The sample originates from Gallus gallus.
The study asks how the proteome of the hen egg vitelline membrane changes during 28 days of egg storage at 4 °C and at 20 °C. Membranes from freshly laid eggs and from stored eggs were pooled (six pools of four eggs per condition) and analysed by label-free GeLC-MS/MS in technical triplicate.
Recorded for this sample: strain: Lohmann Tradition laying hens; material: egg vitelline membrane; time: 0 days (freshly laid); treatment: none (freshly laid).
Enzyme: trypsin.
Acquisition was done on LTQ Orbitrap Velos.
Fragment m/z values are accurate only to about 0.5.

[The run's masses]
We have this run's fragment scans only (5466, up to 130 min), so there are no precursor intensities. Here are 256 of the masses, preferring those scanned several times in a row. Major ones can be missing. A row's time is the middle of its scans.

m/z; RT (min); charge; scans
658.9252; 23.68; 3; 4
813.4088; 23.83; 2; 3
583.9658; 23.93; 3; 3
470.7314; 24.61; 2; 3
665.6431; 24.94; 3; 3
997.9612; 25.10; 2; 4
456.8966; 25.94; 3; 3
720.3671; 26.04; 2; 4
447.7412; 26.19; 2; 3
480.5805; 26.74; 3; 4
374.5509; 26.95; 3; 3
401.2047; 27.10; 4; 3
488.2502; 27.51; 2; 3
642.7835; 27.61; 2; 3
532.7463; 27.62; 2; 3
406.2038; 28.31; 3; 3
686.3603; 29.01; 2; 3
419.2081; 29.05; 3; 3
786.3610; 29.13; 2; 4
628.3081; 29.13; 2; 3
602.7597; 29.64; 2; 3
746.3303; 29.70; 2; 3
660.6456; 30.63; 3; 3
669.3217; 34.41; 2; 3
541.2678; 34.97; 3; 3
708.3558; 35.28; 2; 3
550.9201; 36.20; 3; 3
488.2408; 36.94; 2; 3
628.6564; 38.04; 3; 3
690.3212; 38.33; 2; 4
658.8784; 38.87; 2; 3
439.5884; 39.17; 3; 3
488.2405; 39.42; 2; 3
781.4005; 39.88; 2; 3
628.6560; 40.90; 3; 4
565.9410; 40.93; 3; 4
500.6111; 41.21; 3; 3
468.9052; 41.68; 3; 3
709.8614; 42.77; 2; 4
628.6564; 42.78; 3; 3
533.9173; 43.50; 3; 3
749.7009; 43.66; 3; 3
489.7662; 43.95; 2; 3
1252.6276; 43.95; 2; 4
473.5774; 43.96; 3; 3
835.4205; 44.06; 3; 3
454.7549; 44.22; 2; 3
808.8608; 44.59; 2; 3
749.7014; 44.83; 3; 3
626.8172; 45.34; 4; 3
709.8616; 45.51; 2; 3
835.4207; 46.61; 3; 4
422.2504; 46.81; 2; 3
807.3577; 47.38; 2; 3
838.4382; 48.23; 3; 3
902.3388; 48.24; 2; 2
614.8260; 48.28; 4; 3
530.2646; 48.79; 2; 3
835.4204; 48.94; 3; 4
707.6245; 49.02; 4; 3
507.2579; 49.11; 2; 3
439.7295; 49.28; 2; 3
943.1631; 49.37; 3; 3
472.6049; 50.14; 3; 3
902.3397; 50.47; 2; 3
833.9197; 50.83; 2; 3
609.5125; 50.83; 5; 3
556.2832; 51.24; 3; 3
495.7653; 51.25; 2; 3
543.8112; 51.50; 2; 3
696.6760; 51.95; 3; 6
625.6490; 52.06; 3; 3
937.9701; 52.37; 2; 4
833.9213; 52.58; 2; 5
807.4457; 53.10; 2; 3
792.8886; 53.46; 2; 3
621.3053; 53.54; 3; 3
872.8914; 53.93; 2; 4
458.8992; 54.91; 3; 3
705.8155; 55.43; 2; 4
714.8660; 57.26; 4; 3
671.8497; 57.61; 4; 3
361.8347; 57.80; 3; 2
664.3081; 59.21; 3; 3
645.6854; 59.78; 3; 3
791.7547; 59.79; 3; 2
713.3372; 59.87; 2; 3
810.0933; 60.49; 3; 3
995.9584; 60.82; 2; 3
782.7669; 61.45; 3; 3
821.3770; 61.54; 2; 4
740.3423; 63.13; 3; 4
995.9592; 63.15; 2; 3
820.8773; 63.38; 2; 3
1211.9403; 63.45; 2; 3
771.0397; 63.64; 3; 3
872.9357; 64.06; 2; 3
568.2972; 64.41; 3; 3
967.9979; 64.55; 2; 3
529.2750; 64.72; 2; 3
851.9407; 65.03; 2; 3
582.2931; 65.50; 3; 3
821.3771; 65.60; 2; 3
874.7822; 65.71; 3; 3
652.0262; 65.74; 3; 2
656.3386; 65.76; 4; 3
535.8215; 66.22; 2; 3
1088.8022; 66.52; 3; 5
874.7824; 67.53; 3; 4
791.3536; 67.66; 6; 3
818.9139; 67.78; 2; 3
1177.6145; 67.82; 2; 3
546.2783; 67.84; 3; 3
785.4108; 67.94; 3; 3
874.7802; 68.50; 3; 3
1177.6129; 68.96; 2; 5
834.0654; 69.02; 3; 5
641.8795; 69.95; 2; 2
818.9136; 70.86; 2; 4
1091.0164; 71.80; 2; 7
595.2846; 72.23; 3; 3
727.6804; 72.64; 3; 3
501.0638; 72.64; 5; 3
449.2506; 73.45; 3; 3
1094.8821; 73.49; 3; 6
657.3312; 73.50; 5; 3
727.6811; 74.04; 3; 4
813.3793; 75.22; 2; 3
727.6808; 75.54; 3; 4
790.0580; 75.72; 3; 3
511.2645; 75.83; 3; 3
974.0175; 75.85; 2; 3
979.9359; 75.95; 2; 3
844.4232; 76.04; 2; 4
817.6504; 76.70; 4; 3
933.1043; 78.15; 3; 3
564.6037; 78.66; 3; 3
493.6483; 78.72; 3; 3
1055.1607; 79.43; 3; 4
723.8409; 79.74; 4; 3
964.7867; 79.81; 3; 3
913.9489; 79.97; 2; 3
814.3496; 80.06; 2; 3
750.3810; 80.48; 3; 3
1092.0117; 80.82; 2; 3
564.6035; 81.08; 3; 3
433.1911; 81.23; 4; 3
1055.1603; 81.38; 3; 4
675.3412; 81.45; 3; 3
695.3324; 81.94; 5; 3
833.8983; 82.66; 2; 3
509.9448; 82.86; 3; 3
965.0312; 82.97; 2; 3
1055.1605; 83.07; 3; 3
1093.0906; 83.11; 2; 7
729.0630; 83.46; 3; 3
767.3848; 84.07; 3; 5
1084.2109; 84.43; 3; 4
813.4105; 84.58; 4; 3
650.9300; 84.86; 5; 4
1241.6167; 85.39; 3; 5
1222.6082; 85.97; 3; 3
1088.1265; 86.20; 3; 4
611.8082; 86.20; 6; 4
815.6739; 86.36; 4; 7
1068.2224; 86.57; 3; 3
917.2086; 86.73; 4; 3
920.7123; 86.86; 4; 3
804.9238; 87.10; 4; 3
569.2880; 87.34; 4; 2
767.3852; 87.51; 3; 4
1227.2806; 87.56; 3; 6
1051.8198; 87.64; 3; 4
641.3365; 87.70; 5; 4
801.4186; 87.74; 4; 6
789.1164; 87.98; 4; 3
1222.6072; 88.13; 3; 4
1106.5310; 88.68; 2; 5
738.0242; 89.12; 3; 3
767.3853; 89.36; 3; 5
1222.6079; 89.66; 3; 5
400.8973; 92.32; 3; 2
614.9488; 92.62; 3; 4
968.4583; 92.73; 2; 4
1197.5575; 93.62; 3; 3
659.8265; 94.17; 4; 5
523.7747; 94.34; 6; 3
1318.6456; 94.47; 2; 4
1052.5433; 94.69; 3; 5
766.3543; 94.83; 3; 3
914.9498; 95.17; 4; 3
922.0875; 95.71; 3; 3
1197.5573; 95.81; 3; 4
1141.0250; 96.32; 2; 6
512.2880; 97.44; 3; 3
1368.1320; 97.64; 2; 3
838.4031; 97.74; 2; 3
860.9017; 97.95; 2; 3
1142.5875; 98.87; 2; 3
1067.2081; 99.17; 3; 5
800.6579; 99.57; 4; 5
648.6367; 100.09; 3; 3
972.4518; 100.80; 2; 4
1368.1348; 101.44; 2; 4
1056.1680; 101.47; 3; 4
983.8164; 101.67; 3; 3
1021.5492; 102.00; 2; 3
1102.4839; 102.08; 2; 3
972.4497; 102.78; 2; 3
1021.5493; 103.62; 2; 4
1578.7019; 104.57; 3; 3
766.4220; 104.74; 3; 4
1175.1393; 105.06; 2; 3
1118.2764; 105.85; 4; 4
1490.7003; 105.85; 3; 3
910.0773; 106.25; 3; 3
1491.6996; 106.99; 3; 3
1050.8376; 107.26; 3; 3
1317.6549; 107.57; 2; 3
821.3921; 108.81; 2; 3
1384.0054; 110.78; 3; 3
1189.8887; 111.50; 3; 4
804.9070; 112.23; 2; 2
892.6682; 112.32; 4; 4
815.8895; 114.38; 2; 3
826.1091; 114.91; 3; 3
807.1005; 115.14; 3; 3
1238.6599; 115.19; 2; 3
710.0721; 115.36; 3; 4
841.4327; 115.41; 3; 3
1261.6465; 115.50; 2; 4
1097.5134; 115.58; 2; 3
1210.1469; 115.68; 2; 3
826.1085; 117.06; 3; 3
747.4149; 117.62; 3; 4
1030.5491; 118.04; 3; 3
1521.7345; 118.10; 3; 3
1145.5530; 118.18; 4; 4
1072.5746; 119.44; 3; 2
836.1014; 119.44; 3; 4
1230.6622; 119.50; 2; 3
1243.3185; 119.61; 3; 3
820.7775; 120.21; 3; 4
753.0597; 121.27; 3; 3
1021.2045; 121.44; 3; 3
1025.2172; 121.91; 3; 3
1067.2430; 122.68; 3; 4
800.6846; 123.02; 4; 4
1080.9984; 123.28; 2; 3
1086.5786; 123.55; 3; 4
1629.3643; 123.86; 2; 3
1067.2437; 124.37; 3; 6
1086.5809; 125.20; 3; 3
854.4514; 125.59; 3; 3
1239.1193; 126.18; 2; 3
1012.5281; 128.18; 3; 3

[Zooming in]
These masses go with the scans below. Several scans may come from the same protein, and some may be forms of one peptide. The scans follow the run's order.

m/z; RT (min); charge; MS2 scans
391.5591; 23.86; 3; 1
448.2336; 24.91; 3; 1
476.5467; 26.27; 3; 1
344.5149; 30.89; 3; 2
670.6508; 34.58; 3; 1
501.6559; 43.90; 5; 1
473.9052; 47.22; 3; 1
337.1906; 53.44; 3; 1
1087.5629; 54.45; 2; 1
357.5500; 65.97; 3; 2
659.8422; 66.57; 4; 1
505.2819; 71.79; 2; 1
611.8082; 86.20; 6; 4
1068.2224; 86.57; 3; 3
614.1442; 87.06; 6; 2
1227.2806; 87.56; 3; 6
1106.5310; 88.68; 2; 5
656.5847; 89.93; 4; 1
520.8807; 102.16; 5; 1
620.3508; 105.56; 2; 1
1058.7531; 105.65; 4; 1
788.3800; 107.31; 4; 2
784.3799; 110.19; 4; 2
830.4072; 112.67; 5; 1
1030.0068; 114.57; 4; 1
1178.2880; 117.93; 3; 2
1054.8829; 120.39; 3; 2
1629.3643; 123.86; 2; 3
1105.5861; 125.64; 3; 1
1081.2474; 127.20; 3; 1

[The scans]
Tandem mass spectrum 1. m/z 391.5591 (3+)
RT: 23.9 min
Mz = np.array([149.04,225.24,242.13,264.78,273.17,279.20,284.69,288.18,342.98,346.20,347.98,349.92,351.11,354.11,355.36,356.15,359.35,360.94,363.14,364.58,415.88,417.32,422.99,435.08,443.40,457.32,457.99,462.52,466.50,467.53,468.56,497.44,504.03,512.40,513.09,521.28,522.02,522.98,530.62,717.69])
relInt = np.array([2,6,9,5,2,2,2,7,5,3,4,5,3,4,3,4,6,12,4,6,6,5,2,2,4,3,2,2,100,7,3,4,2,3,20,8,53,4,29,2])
Candidates:
1) LQTLGDKELR, probability 0.99
Protein: Transforming growth factor-beta-induced protein ig-h3 (O42390)
Fragment ions:
y8++ 466.50
y9++ 530.62
b5 513.09
b2 242.13
y2 288.18
y6++ 359.35
y7++ 415.88
y3 417.32
b8++ 443.40

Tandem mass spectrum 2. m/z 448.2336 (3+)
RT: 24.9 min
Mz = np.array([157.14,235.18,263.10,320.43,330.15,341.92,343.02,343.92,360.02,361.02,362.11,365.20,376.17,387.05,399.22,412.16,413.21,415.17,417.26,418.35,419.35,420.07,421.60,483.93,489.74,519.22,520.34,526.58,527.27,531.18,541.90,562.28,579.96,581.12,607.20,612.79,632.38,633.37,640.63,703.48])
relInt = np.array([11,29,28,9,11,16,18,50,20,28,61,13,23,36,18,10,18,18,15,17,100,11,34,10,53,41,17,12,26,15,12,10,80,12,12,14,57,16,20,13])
Candidates:
1) SPYQQVLQHSR, probability 0.90
Protein: Transforming growth factor-beta-induced protein ig-h3 (O42390)
Fragment ions:
y10+++ 419.35
y9++ 579.96
y9+++ 387.05
y4 527.27
y3 399.22
b6 703.48
a2 or y1-H2O 157.14
b3-H2O 330.15

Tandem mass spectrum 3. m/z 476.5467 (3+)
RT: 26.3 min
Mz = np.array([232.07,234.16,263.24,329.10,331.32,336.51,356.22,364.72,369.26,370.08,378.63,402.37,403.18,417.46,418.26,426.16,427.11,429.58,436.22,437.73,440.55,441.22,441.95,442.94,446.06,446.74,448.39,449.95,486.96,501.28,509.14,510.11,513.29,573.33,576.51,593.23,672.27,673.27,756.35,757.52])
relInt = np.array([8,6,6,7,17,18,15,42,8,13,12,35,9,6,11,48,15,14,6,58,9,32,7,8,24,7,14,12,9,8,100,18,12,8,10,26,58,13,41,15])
Candidates:
1) VHIENYYC(+57.02)DSK, probability 0.90
Protein: Mucin-5AC (A0A8V1A049)
Fragment ions:
y4 509.14
y5 672.27
b6 756.35
b5 593.23
y4 13C 510.11
y5++ 336.51
b6 13C 757.52
y5 13C 673.27
b6++ 378.63
y6++ 418.26
y2 234.16

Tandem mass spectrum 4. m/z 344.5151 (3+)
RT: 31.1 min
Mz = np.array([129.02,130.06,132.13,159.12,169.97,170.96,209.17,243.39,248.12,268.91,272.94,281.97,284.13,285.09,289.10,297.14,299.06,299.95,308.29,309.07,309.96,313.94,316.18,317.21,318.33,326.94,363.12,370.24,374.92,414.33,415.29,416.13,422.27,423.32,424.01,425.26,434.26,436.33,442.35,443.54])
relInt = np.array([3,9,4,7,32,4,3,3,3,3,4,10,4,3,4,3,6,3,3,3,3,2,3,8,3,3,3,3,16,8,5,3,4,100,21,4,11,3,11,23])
Candidates:
1) WPGEKWTK, probability 0.98
Protein: Mucin-5AC (A0A8V1A049)
Fragment ions:
y7++ 423.32
b7++ 443.54
y6++ 374.92
y3 434.26
y4++ 281.97
y1-NH3 130.06
b2 284.13
y2 248.12

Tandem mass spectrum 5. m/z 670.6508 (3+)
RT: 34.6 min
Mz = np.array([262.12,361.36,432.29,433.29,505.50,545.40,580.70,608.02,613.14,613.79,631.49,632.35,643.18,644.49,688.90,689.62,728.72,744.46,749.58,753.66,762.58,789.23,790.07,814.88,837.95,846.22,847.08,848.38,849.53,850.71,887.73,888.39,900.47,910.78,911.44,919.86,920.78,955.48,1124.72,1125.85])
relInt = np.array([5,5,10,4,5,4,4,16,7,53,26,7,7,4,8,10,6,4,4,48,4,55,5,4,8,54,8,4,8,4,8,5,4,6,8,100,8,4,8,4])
Candidates:
1) TAFNAEDTREM(+15.99)PFHVTK, probability 0.98
Protein: Ovalbumin-related protein X (SERPINB14C) (OVALX, A0A8V0YAS0)
Fragment ions:
y15++ 919.86
y13++ 789.23
y14++ 846.22
y12++ 753.66
y5 or y10++ 631.49
y11++ 688.90
y12-H2O++ 744.46
y9++ 580.70

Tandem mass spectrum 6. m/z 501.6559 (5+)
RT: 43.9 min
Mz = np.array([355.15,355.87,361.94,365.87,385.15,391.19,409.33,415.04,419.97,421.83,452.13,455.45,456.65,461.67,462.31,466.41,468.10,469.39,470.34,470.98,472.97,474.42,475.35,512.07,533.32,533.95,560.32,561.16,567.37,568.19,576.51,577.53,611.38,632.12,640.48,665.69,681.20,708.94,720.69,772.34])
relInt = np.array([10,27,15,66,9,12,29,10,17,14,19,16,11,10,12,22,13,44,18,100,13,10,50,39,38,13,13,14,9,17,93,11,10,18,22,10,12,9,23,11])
Candidates: not identified

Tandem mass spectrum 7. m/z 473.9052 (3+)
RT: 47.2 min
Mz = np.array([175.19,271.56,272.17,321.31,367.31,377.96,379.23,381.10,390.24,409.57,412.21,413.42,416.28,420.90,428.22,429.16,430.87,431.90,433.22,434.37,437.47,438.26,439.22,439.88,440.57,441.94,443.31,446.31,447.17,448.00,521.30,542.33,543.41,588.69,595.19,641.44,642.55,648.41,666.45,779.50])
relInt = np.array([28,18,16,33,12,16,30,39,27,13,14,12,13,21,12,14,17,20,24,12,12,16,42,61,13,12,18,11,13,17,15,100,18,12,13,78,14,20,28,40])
Candidates:
1) HN(+0.98)PTNTIVYFGR, probability 0.50
2) HNPTN(+0.98)TIVYFGR, probability 0.45
These differ only in where the modification sits.
Protein: Ovalbumin-related protein X (SERPINB14C) (OVALX, A0A8V0YAS0)
Fragment ions, assuming the first:
y4 542.33
y5 641.44
b8++ 439.88
b7 779.50
y5++ 321.31
y3 379.23
y1 175.19
b6 666.45
b7++ 390.24
b4-H2O 433.22
y4 13C 543.41
b8-H2O++ 430.87
y6++ 377.96
b9++ 521.30
y5 13C 642.55
b10++ 595.19
y7++ 428.22

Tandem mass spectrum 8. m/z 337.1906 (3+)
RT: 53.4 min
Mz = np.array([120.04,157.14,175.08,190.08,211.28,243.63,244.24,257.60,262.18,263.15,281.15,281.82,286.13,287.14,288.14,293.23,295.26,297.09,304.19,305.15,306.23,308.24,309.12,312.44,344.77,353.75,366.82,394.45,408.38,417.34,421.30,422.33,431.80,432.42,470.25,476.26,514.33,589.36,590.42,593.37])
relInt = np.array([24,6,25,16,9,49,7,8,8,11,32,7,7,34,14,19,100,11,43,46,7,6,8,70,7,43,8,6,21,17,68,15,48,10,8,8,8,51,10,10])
Candidates:
1) FRID(+57.02)VFR, probability 0.90
Protein: Zona pellucida sperm-binding protein 3 (ZP3, P79762)
Fragment ions:
b4++ 295.26
y3 421.30
b4 589.36
y6++ 431.80
b2 304.19
y5++ 353.75
y1 175.08
imm(F) 120.04
b3 417.34
y3 13C 422.33
y4++ 297.09
b4 13C 590.42
y4 593.37
y3++ 211.28
y1-H2O 157.14

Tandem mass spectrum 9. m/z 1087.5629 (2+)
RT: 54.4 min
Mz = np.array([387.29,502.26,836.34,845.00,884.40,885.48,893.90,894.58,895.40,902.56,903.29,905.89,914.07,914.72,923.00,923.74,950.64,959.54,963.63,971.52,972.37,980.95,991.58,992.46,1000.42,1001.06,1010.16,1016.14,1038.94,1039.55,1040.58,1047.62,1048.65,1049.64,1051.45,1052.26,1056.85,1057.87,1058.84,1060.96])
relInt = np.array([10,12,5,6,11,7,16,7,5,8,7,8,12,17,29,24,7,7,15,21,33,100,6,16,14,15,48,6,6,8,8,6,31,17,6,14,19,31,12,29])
Candidates:
1) VDDTSSAFITPRPREDVLR, probability 0.90
Protein: Zona pellucida sperm-binding protein 3 (ZP3, P79762)
Fragment ions:
y17++ 980.95
y16++ 923.00
y16-H2O++ 914.07
y4 502.26
y7 884.40
y3 387.29
y7 13C 885.48
b16++ 894.58

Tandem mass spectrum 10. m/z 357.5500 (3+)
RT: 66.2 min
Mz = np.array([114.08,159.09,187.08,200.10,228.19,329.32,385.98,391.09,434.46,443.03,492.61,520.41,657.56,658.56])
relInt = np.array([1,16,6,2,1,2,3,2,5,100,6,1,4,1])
Candidates:
1) SVNIHLLFK, probability 0.99
Protein: Ovalbumin-related protein X (SERPINB14C) (OVALX, A0A8V0YAS0)
Fragment ions:
y7++ 443.03
a2 159.09
b2 187.08
y8++ 492.61
y5 657.56
y6++ 385.98
y5 13C 658.56
y4 520.41

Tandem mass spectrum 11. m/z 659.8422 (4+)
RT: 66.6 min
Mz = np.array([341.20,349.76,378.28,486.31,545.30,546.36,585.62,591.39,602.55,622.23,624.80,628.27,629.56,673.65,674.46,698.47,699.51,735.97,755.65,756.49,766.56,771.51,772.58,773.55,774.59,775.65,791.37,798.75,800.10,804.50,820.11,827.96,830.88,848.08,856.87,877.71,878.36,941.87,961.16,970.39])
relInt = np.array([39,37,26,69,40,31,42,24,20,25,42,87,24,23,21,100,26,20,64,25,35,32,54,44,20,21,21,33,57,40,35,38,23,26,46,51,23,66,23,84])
Candidates:
1) NLIYITC(+71.04)HLKVTPADQGPDPQNK, probability 0.30
Protein: Zona pellucida sperm-binding protein 3 (ZP3, P79762), if the peptide is right
Fragment ions:
y6 698.47
b16+++ 628.27
b17++ 970.39
y4 486.31
b16++ 941.87
y7 755.65
b15++ 877.71
b15+++ 585.62
y15++ 804.50
b3 341.20
b14++ 820.11
y7++ 378.28
y6 13C 699.51
y7 13C 756.49
b17-H2O++ 961.16
b22+++ 830.88
b13-H2O++ 775.65
b12++ 735.97

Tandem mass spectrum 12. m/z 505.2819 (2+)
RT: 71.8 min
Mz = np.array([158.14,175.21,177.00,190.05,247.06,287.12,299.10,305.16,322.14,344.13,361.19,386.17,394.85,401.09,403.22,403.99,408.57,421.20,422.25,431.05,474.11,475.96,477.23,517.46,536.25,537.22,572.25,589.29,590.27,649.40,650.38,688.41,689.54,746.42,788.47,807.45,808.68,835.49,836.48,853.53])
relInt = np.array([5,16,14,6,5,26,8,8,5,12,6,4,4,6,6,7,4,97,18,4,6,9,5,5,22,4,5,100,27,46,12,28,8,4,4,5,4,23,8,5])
The same neutral mass as scan 8, at another charge, but 18 min later. A modification may sit on another residue here, which would move the fragments between the two sites. Shared peaks include scan 8's b4, y1 and y3.
Candidates:
1) (+57.02)-FRIDVFR, probability 0.90
Protein: Zona pellucida sperm-binding protein 3 (ZP3, P79762)
Fragment ions:
b4 589.29
y3 421.20
y5 649.40
b5 688.41
b4 13C 590.27
b6 835.49
y4 536.25
y3 13C 422.25
y1 175.21
a1 177.00
b2-NH3 344.13
y5 13C 650.38
y2-NH3 305.16
b5 13C 689.54
b6 13C 836.48
b2 361.19
y2 322.14
b4-NH3 572.25
y1-NH3 158.14
a6 807.45
y6-NH3 788.47
y4 13C 537.22

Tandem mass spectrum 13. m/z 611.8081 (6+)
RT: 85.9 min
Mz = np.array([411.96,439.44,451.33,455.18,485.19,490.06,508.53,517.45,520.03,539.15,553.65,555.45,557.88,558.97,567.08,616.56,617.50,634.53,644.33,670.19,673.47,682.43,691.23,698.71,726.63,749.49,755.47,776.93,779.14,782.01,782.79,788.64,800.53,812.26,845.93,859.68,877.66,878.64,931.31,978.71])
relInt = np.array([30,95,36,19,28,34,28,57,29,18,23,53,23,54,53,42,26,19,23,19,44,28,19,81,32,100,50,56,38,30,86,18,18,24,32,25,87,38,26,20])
Candidates:
1) HSSLNAAHNTVTFAAGLHEC(+57.02)GSVVQVTPDTLIYR, probability 0.90
Protein: Zona pellucida sperm-binding protein 3 (ZP3, P79762)
Fragment ions:
y7++ 439.44
y7 877.66
b10++ 517.45
b11++ 567.08
y7 13C 878.64
y3 451.33
b14++ 726.63
y8 or y17-H2O++ 978.71
b5 539.15

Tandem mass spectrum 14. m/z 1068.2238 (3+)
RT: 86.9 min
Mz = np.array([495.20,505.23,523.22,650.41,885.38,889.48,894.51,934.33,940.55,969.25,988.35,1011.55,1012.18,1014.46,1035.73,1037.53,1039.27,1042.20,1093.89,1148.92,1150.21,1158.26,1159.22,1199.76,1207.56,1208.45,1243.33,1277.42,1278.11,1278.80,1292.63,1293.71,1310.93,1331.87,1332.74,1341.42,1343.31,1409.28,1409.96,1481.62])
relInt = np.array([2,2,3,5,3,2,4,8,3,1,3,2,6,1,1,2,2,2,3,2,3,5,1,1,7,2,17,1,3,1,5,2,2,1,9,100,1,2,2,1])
Candidates:
1) AVAGSHPVAVQC(+57.02)QEAQLVVTVHRDLFGTGR, probability 0.90
Protein: Zona pellucida sperm-binding protein 3 (ZP3, P79762)
Fragment ions:
y21++ 1207.56
y23++ 1292.63
y6 650.41
b6 523.22
y17-H2O++ 940.55
y16++ 885.38
y19++ 1093.89

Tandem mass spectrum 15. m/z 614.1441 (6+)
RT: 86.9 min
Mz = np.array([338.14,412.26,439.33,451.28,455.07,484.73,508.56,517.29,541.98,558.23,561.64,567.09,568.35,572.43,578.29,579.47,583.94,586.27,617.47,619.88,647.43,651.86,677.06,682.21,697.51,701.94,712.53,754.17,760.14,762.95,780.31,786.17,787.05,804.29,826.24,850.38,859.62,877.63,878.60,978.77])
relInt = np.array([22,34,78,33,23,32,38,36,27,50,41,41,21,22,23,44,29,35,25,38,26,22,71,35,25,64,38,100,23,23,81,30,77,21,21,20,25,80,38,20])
Candidates: not identified

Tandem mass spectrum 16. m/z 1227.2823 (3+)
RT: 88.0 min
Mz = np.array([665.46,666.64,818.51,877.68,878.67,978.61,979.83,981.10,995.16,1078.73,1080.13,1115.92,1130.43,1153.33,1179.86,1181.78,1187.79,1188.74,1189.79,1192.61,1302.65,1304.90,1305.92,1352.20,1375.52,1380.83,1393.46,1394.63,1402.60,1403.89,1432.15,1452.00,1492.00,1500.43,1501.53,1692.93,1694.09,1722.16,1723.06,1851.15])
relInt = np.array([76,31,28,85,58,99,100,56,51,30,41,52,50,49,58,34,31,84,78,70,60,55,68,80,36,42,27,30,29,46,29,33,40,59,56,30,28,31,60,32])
Candidates:
1) HSSLNAAHNTVTFAAGLHEC(+71.04)GSVVQVTPDTLIYR, probability 0.35
Protein: Zona pellucida sperm-binding protein 3 (ZP3, P79762), if the peptide is right
Fragment ions:
y8 978.61
y7 877.68
b23++ 1188.74
y5 665.46
y27++ 1500.43
y7 13C 878.67
b23-H2O++ 1179.86
y11 1304.90
y12 1403.89
b13 1380.83
y33+++ 1181.78
y16 1851.15
y5 13C 666.64
y15 1722.16
b17 1692.93
b27++ 1402.60
y26++ 1432.15
b8 818.51
b17 13C 1694.09
b27-H2O++ 1393.46

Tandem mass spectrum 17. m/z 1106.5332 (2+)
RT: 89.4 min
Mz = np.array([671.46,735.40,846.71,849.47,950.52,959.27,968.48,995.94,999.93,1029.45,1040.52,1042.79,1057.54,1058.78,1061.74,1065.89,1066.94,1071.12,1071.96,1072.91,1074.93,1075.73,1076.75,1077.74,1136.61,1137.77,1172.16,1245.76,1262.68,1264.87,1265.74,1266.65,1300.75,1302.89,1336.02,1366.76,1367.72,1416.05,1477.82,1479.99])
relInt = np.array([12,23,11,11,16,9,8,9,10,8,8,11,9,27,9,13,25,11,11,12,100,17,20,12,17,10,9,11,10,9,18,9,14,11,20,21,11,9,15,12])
Candidates:
1) TINFEKLTEWTNPNTM(+15.99)EK, probability 0.99
Protein: Ovalbumin-related protein X (SERPINB14C) (OVALX, A0A8V0YAS0)
Fragment ions:
y6 735.40
y11 1366.76
b9 1076.75
y10 1265.74
y9 1136.61
y8 950.52
b12 1477.82
b9 13C 1077.74
b7 846.71
b10-NH3 1245.76
y7 849.47
y11 13C 1367.72
y9 13C 1137.77
b10 1262.68
y10 13C 1266.65

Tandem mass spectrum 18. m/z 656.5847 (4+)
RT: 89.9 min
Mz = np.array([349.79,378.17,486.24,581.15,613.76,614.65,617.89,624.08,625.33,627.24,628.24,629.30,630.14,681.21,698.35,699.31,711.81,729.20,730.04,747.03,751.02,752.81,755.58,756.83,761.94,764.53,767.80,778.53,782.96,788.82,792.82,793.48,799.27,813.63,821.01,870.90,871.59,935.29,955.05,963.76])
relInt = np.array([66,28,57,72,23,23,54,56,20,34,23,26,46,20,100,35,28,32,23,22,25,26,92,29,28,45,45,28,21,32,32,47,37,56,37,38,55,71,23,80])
Candidates:
1) N(+0.98)LIYITC(+57.02)HLKVTPADQGPDPQNK, probability 0.80
Protein: Zona pellucida sperm-binding protein 3 (ZP3, P79762), if the peptide is right
Fragment ions:
y6 698.35
b17++ 963.76
b15+++ 581.15
b16++ 935.29
y6++ 349.79
y4 486.24
b14++ 813.63
b15++ 870.90
y21+++ 799.27
y6 13C 699.31
b12++ 729.20
y7++ 378.17
b10++ 629.30
y12-H2O++ 625.33

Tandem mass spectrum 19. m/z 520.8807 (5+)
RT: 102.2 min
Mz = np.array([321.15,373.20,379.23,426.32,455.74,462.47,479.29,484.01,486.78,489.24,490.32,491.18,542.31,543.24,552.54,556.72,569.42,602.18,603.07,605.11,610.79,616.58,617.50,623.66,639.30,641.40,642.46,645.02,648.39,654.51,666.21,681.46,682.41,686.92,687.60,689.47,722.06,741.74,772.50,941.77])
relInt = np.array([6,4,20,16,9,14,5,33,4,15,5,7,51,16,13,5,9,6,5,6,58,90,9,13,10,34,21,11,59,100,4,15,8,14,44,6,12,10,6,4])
Candidates:
1) ADHPFLFLIKHNPTNTIVYFGR, probability 0.90
Protein: Ovalbumin-related protein X (SERPINB14C) (OVALX, A0A8V0YAS0)
Fragment ions:
b17+++ 654.51
b16+++ 616.58
y4 542.31
y5 641.40
y3 379.23
y4 13C 543.24
b6 681.46
b19+++ 741.74
b6 13C 682.41
y5++ 321.15
b8 941.77

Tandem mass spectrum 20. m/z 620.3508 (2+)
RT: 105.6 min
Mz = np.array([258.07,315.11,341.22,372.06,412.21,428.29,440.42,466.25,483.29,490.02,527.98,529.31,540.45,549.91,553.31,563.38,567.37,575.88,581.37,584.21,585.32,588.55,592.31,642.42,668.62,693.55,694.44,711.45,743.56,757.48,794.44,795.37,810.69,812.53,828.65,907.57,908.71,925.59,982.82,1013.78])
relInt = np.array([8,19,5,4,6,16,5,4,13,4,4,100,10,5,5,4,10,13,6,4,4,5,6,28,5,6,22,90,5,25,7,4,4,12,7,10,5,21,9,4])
Candidates:
1) LINAADLTLGPAA, probability 0.99
Protein: Zona pellucida sperm-binding protein 3 (ZP3, P79762)
Fragment ions:
y6 529.31
b7 711.45
y7 642.42
y8 757.48
b7-NH3 694.44
b9 925.59
y4 315.11
y5 428.29
b5 483.29
b8 812.53
b9-H2O 907.57
y3 258.07
b8-H2O 794.44
b7-H2O 693.55
b4 412.21
b6-NH3 581.37
b3 341.22
b9-H2O 13C 908.71
b5-NH3 466.25

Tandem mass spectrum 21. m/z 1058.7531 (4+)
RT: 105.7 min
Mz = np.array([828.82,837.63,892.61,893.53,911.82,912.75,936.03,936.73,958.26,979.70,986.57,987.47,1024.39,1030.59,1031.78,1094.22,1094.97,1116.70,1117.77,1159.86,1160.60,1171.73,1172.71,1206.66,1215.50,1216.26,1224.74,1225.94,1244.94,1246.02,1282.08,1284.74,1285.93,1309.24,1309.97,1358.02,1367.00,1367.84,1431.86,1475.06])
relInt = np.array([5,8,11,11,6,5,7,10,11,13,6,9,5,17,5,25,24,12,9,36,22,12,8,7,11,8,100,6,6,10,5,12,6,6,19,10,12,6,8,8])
Candidates:
1) ISQAVHGAFMELSEDGIEMAGSTGVIEDIKHSPESEQFR, probability 0.90
Protein: Ovalbumin-related protein X (SERPINB14C) (OVALX, A0A8V0YAS0)
Fragment ions:
y21++ 1159.86
y20++ 1094.22
y8 979.70
y9 1116.70
b11 1171.73
y25++ 1367.00
b12 1284.74
b17++ or b9-H2O 893.53
y7 892.61
b18++ 958.26
y25-H2O++ or y11 1358.02
y9 13C 1117.77
b11 13C 1172.71
y27++ 1475.06
y16++ 936.03
b12 13C 1285.93
y24++ 1309.24
y17++ 986.57

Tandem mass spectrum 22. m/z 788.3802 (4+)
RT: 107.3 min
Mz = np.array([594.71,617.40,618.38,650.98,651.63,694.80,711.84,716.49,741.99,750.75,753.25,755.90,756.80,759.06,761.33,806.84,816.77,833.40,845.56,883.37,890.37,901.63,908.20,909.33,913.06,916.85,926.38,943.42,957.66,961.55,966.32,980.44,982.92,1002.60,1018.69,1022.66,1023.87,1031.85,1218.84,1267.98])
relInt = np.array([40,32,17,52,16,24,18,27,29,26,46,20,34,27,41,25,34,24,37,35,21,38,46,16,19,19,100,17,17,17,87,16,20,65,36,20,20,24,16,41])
Candidates:
1) ISQAVHGAFM(+15.99)ELSEDGIEMAGSTGVIEDIK, probability 0.75
2) ISQAVHGAFMELSEDGIEM(+15.99)AGSTGVIEDIK, probability 0.15
These differ only in where the modification sits.
Protein: Ovalbumin-related protein X (SERPINB14C) (OVALX, A0A8V0YAS0)
Fragment ions, assuming the first:
y18++ 926.38
b18++ 966.32
b12++ 650.98
b25++ 1267.98
b11++ 594.71
b17++ 901.63
y10 1018.69
b15++ 816.77
y5 617.40
b14++ 759.06
y6 716.49
b19++ 1031.85
y19++ 982.92
b19-H2O++ 1022.66
y9 961.55

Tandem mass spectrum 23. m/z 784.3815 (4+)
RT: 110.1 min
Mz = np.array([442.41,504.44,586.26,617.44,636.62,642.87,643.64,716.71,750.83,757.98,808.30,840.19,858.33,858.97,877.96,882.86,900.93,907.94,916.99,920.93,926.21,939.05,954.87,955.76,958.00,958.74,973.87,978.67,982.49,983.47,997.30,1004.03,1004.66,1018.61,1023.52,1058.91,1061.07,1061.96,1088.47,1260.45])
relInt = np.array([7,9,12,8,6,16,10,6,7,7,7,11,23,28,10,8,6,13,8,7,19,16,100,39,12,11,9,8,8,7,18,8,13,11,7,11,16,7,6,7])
Candidates:
1) ISQAVHGAFMELSEDGIEMAGSTGVIEDIK, probability 0.90
Protein: Ovalbumin-related protein X (SERPINB14C) (OVALX, A0A8V0YAS0)
Fragment ions:
y18++ 926.21
b12++ 642.87
b11++ 586.26
b18++ 958.00
b20++ 1058.91
y10 1018.61
y4 504.44
y19++ 982.49
y17++ 882.86
y5 617.44
y18-H2O++ 916.99
b14++ 750.83
b15++ 808.30
b19++ 1023.52
b6 636.62
y6 716.71

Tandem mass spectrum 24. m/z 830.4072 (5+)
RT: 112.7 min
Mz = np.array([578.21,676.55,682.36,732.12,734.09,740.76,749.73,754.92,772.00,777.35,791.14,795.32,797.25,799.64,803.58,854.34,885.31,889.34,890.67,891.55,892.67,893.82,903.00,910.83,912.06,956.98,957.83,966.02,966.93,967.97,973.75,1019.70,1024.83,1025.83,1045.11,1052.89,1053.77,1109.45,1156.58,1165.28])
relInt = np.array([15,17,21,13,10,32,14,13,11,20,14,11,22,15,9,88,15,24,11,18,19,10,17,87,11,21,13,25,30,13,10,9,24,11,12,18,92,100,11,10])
Candidates:
1) LM(+15.99)SDDW(+15.99)STERPFTGFQLGDILNIQAEVSTENHVPLR, probability 0.20
2) LM(+15.99)SDDWSTERP(+15.99)FTGFQLGDILNIQAEVSTENHVPLR, probability 0.10
These differ only in where the modification sits.
Protein: Zona pellucida sperm-binding protein 3 (ZP3, P79762), if the peptide is right
Fragment ions, assuming the first:
y20++ 1109.45
y15++ 854.34
y16++ 910.83
b16++ or y26+++ 966.02
y18++ 1024.83
y14++ 797.25
b5 578.21
b12++ 749.73

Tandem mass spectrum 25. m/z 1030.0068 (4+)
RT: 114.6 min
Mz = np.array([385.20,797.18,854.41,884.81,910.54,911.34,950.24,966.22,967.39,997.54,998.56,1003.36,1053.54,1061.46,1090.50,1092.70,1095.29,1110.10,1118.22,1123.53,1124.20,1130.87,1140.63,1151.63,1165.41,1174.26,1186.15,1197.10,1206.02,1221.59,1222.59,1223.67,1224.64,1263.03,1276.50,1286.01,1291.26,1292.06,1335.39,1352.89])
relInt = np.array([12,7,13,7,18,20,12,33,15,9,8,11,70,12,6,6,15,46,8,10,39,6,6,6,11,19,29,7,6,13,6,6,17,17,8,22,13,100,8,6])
Candidates:
1) LMSDDWSTERPFTGFQLGDILN(+0.98)IQAEVSTENHVPLR, probability 0.75
2) LMSDDWSTERPFTGFQLGDILNIQ(+0.98)AEVSTENHVPLR, probability 0.05
3) LMSDDWSTERPFTGFQLGDILNIQAEVSTEN(+0.98)HVPLR, probability 0.05
These differ only in where the modification sits.
Protein: Zona pellucida sperm-binding protein 3 (ZP3, P79762)
Fragment ions, assuming the first:
y34+++ 1292.06
y19++ 1053.54
y20++ 1110.10
y30+++ 1124.20
y26+++ 966.22
y31+++ 1186.15
y16++ 911.34
y21++ 1174.26
y32+++ 1224.64
b22++ or y33+++ 1263.03
y29+++ 1095.29
b10 1221.59
y15++ 854.41
y28+++ 1061.46
b16++ 950.24
y3 385.20
y35+++ 1335.39
y23++ 1276.50
y24+++ 884.81
y14++ 797.18
b10 13C 1222.59
y10 1151.63
b19++ 1092.70

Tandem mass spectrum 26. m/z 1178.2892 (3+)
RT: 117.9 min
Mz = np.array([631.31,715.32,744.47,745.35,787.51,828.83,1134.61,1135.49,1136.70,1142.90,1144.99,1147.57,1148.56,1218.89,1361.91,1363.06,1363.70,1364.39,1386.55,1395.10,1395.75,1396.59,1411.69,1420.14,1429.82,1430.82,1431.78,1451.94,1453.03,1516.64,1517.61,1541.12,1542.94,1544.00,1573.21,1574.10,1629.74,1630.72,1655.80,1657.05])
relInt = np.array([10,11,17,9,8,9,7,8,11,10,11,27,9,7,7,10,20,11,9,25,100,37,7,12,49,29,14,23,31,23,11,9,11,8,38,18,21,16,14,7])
Candidates:
1) M(+15.99)KILELPFASGDLSM(+15.99)LVLLPDEVSDLERIEK, probability 0.90
Protein: Ovalbumin-related protein X (SERPINB14C) (OVALX, A0A8V0YAS0)
Fragment ions:
y12 1429.82
y28++ or b28++ 1573.21
y12 13C 1430.82
y25++ 1395.10
y27++ 1516.64
y26++ 1451.94
y29++ or b29++ 1629.74
b6 744.47
y14 1655.80
y12++ 715.32
y13 1542.94
b5 631.31
b6 13C 745.35
y13 13C 1544.00
y6 787.51
y12-H2O 1411.69

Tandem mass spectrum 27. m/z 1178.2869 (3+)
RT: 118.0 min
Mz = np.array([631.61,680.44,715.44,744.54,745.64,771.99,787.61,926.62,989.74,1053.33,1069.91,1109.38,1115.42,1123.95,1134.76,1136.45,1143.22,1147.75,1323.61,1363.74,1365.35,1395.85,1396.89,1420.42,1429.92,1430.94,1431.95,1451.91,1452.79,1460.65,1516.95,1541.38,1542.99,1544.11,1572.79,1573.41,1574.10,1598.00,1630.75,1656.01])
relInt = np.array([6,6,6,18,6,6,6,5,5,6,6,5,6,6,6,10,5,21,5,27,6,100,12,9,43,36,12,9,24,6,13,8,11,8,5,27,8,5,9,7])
The same precursor as scan 26 and at about the same time. Shared peaks include scan 26's b5, b6, y6, y12, y12++, y13, y14 and y26++.
Candidates:
1) M(+15.99)KILELPFASGDLSM(+15.99)LVLLPDEVSDLERIEK, probability 0.90
Protein: Ovalbumin-related protein X (SERPINB14C) (OVALX, A0A8V0YAS0)
Fragment ions:
y12 1429.92
y12 13C 1430.94
b6 744.54
y13 1542.99
y26++ 1451.91
y13 13C 1544.11
y14 1656.01
y12++ 715.44
y6 787.61
b5 631.61
b6 13C 745.64
y8 989.74

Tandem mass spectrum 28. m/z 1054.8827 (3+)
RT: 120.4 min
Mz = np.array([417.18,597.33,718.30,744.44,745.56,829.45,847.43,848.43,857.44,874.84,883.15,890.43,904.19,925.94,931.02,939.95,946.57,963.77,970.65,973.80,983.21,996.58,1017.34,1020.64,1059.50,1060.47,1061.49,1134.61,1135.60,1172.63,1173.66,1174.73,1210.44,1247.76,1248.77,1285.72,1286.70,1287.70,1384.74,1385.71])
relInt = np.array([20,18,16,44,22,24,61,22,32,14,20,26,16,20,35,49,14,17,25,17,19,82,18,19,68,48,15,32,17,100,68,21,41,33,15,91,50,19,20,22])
Compared with scan 27, the neutral mass is about 370.21 Da lighter. Recurring here: that scan's b6. Moved by the same mass: scan 27's y6 to 417.18 (y3 here), y12 to 1059.50 (y9 here), y13 to 1172.63 (y10 here), y14 to 1285.72 (y11 here).
Candidates:
1) M(+15.99)KILELPFASGDLSM(+15.99)LVLLPDEVSDLER, probability 0.90
Protein: Ovalbumin-related protein X (SERPINB14C) (OVALX, A0A8V0YAS0)
Fragment ions:
y10 1172.63
y11 1285.72
y9 1059.50
y10 13C 1173.66
y7 847.43
y11 13C 1286.70
b17++ 939.95
y9 13C 1060.47
b6 744.44
y22++ 1210.44
b16++ 890.43
y7-H2O 829.45
y7 13C 848.43
b6 13C 745.56
y3 417.18
y12 1384.74
y6 718.30

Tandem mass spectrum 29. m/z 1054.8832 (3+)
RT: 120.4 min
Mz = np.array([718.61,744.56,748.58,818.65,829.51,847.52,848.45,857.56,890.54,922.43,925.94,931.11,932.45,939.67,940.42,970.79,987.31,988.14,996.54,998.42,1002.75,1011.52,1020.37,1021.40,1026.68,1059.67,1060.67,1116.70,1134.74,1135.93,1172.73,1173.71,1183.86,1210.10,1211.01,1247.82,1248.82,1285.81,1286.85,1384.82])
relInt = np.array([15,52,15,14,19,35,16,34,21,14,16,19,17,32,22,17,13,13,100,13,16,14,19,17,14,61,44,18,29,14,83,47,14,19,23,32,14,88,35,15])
The same precursor as scan 28 and at about the same time. The peaks in common include that scan's b6, b17++, y6, y7, y10, y11, y12 and y22++.
Candidates:
1) M(+15.99)KILELPFASGDLSM(+15.99)LVLLPDEVSDLER, probability 0.90
Protein: Ovalbumin-related protein X (SERPINB14C) (OVALX, A0A8V0YAS0)
Fragment ions:
y11 1285.81
y10 1172.73
b9 or y9 1059.67
b6 744.56
y10 13C 1173.71
y11 13C 1286.85
y7 847.52
b17++ 939.67
y22++ 1210.10
y7-H2O 829.51
y7 13C 848.45
y6 718.61
y12 1384.82
b18-H2O++ 987.31

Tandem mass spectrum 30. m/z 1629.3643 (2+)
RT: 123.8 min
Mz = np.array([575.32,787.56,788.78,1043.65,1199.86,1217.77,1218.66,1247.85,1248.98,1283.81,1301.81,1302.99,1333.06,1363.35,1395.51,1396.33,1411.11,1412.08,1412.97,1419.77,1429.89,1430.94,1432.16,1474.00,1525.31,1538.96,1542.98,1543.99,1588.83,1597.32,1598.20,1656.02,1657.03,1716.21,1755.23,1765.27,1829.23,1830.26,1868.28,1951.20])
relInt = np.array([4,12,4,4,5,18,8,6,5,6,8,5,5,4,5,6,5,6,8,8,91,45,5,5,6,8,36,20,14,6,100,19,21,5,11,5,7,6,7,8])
Compared with scan 27, this peptide measures about 275.12 Da lighter. The peaks in common include that scan's y6, y12, y13 and y14.
Candidates:
1) ILELPFASGDLSM(+15.99)LVLLPDEVSDLERIEK, probability 0.90
Protein: Ovalbumin-related protein X (SERPINB14C) (OVALX, A0A8V0YAS0)
Fragment ions:
y12 1429.89
y12 13C 1430.94
y13 1542.98
y14 13C 1657.03
y13 13C 1543.99
y14 1656.02
y10 1217.77
y6 787.56
y15 1755.23
y12-NH3 1412.97
y10 13C 1218.66
b17 1829.23
y16 1868.28
b17 13C 1830.26
y25++ 1395.51
b16 1716.21
y10-H2O 1199.86
b10 1043.65

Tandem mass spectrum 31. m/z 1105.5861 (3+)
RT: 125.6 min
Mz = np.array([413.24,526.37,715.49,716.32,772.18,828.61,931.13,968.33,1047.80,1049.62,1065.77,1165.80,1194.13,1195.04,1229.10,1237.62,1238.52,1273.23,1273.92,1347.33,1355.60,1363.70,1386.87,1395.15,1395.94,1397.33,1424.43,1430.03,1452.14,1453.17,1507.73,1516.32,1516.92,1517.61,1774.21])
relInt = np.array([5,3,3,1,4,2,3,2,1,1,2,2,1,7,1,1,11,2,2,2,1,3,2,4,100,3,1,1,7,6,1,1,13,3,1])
Candidates:
1) (+57.02)-ILELPFASGDLSM(+15.99)LVLLPDEVSDLERIEK, probability 0.35
Protein: Ovalbumin-related protein X (SERPINB14C) (OVALX, A0A8V0YAS0), if the peptide is right
Fragment ions:
y26++ 1452.14
b3 413.24
y25++ 1395.15
b4 526.37
y12++ 715.49

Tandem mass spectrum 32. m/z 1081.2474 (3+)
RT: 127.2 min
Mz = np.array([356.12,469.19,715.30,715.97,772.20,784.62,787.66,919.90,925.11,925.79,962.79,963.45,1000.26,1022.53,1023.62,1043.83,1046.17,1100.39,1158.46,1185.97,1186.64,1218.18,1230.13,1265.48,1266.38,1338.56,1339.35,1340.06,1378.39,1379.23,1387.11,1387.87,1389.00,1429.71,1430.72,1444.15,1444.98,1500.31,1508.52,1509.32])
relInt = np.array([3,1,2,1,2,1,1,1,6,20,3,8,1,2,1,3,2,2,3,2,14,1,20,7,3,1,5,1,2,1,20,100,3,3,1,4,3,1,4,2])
Candidates:
1) ILELPFASGDLSMLVLLPDEVSDLERIEK, probability 0.90
Protein: Ovalbumin-related protein X (SERPINB14C) (OVALX, A0A8V0YAS0)
Fragment ions:
y25++ 1387.11
y22++ 1230.13
y23++ 1265.48
y27++ 1508.52
y26++ 1444.15
b3 356.12
y26+++ 962.79
y12 1429.71
y21++ 1185.97
y12 13C 1430.72

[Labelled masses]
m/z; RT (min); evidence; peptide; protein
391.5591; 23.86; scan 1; LQTLGDKELR; Transforming growth factor-beta-induced protein ig-h3 (O42390)
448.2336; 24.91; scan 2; SPYQQVLQHSR; Transforming growth factor-beta-induced protein ig-h3 (O42390)
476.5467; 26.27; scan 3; VHIENYYC(+57.02)DSK; Mucin-5AC (A0A8V1A049)
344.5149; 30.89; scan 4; WPGEKWTK; Mucin-5AC (A0A8V1A049)
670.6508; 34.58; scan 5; TAFNAEDTREM(+15.99)PFHVTK; OVALX
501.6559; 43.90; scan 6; unassigned; -
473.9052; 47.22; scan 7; HN(+0.98)PTNTIVYFGR (site uncertain); OVALX
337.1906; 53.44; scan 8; FRID(+57.02)VFR; ZP3
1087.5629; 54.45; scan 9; VDDTSSAFITPRPREDVLR; ZP3
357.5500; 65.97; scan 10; SVNIHLLFK; OVALX
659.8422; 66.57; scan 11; NLIYITC(+71.04)HLKVTPADQGPDPQNK (only a guess); ZP3, if the peptide is right
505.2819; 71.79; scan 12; (+57.02)-FRIDVFR; ZP3
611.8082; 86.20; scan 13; HSSLNAAHNTVTFAAGLHEC(+57.02)GSVVQVTPDTLIYR; ZP3
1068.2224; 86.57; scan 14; AVAGSHPVAVQC(+57.02)QEAQLVVTVHRDLFGTGR; ZP3
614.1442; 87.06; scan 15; unassigned; -
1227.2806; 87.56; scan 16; HSSLNAAHNTVTFAAGLHEC(+71.04)GSVVQVTPDTLIYR (only a guess); ZP3, if the peptide is right
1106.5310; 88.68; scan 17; TINFEKLTEWTNPNTM(+15.99)EK; OVALX
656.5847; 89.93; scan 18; N(+0.98)LIYITC(+57.02)HLKVTPADQGPDPQNK (uncertain); ZP3, if the peptide is right
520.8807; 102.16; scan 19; ADHPFLFLIKHNPTNTIVYFGR; OVALX
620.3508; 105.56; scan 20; LINAADLTLGPAA; ZP3
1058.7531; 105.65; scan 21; ISQAVHGAFMELSEDGIEMAGSTGVIEDIKHSPESEQFR; OVALX
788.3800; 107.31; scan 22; ISQAVHGAFM(+15.99)ELSEDGIEMAGSTGVIEDIK (site uncertain); OVALX
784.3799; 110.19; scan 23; ISQAVHGAFMELSEDGIEMAGSTGVIEDIK; OVALX
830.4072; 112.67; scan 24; LM(+15.99)SDDW(+15.99)STERPFTGFQLGDILNIQAEVSTENHVPLR (only a guess); ZP3, if the peptide is right
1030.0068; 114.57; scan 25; LMSDDWSTERPFTGFQLGDILN(+0.98)IQAEVSTENHVPLR (site uncertain); ZP3
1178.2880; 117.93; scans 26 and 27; M(+15.99)KILELPFASGDLSM(+15.99)LVLLPDEVSDLERIEK; OVALX
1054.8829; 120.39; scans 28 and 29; M(+15.99)KILELPFASGDLSM(+15.99)LVLLPDEVSDLER; OVALX
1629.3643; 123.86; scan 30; ILELPFASGDLSM(+15.99)LVLLPDEVSDLERIEK; OVALX
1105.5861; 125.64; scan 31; (+57.02)-ILELPFASGDLSM(+15.99)LVLLPDEVSDLERIEK (only a guess); OVALX, if the peptide is right
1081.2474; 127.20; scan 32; ILELPFASGDLSMLVLLPDEVSDLERIEK; OVALX

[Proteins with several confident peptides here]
- Scans 1 and 2: 2 peptides of Transforming growth factor-beta-induced protein ig-h3 (O42390). These scans cover residues 21-31 and 447-456 of its 680 residues.
- Scans 3 and 4: 2 peptides of Mucin-5AC (A0A8V1A049). These scans cover residues 244-254 and 541-548 of its 885 residues.
- Scans 5, 7, 10, 17, 19, 21, 22, 23, 26, 27, 28, 29, 30 and 32: 10 peptides of Ovalbumin-related protein X (SERPINB14C) (OVALX, A0A8V0YAS0). These scans cover residues 136-144, 246-262, 287-335 and 383-443 of its 447 residues. Scan 31 may belong here too.
- Scans 8, 9, 12, 13, 14, 20 and 25: 6 peptides of Zona pellucida sperm-binding protein 3 (ZP3, P79762). These scans cover residues 47-89, 92-125, 188-223 and 257-282 of its 437 residues. Scans 11, 16, 18 and 24 may belong here too.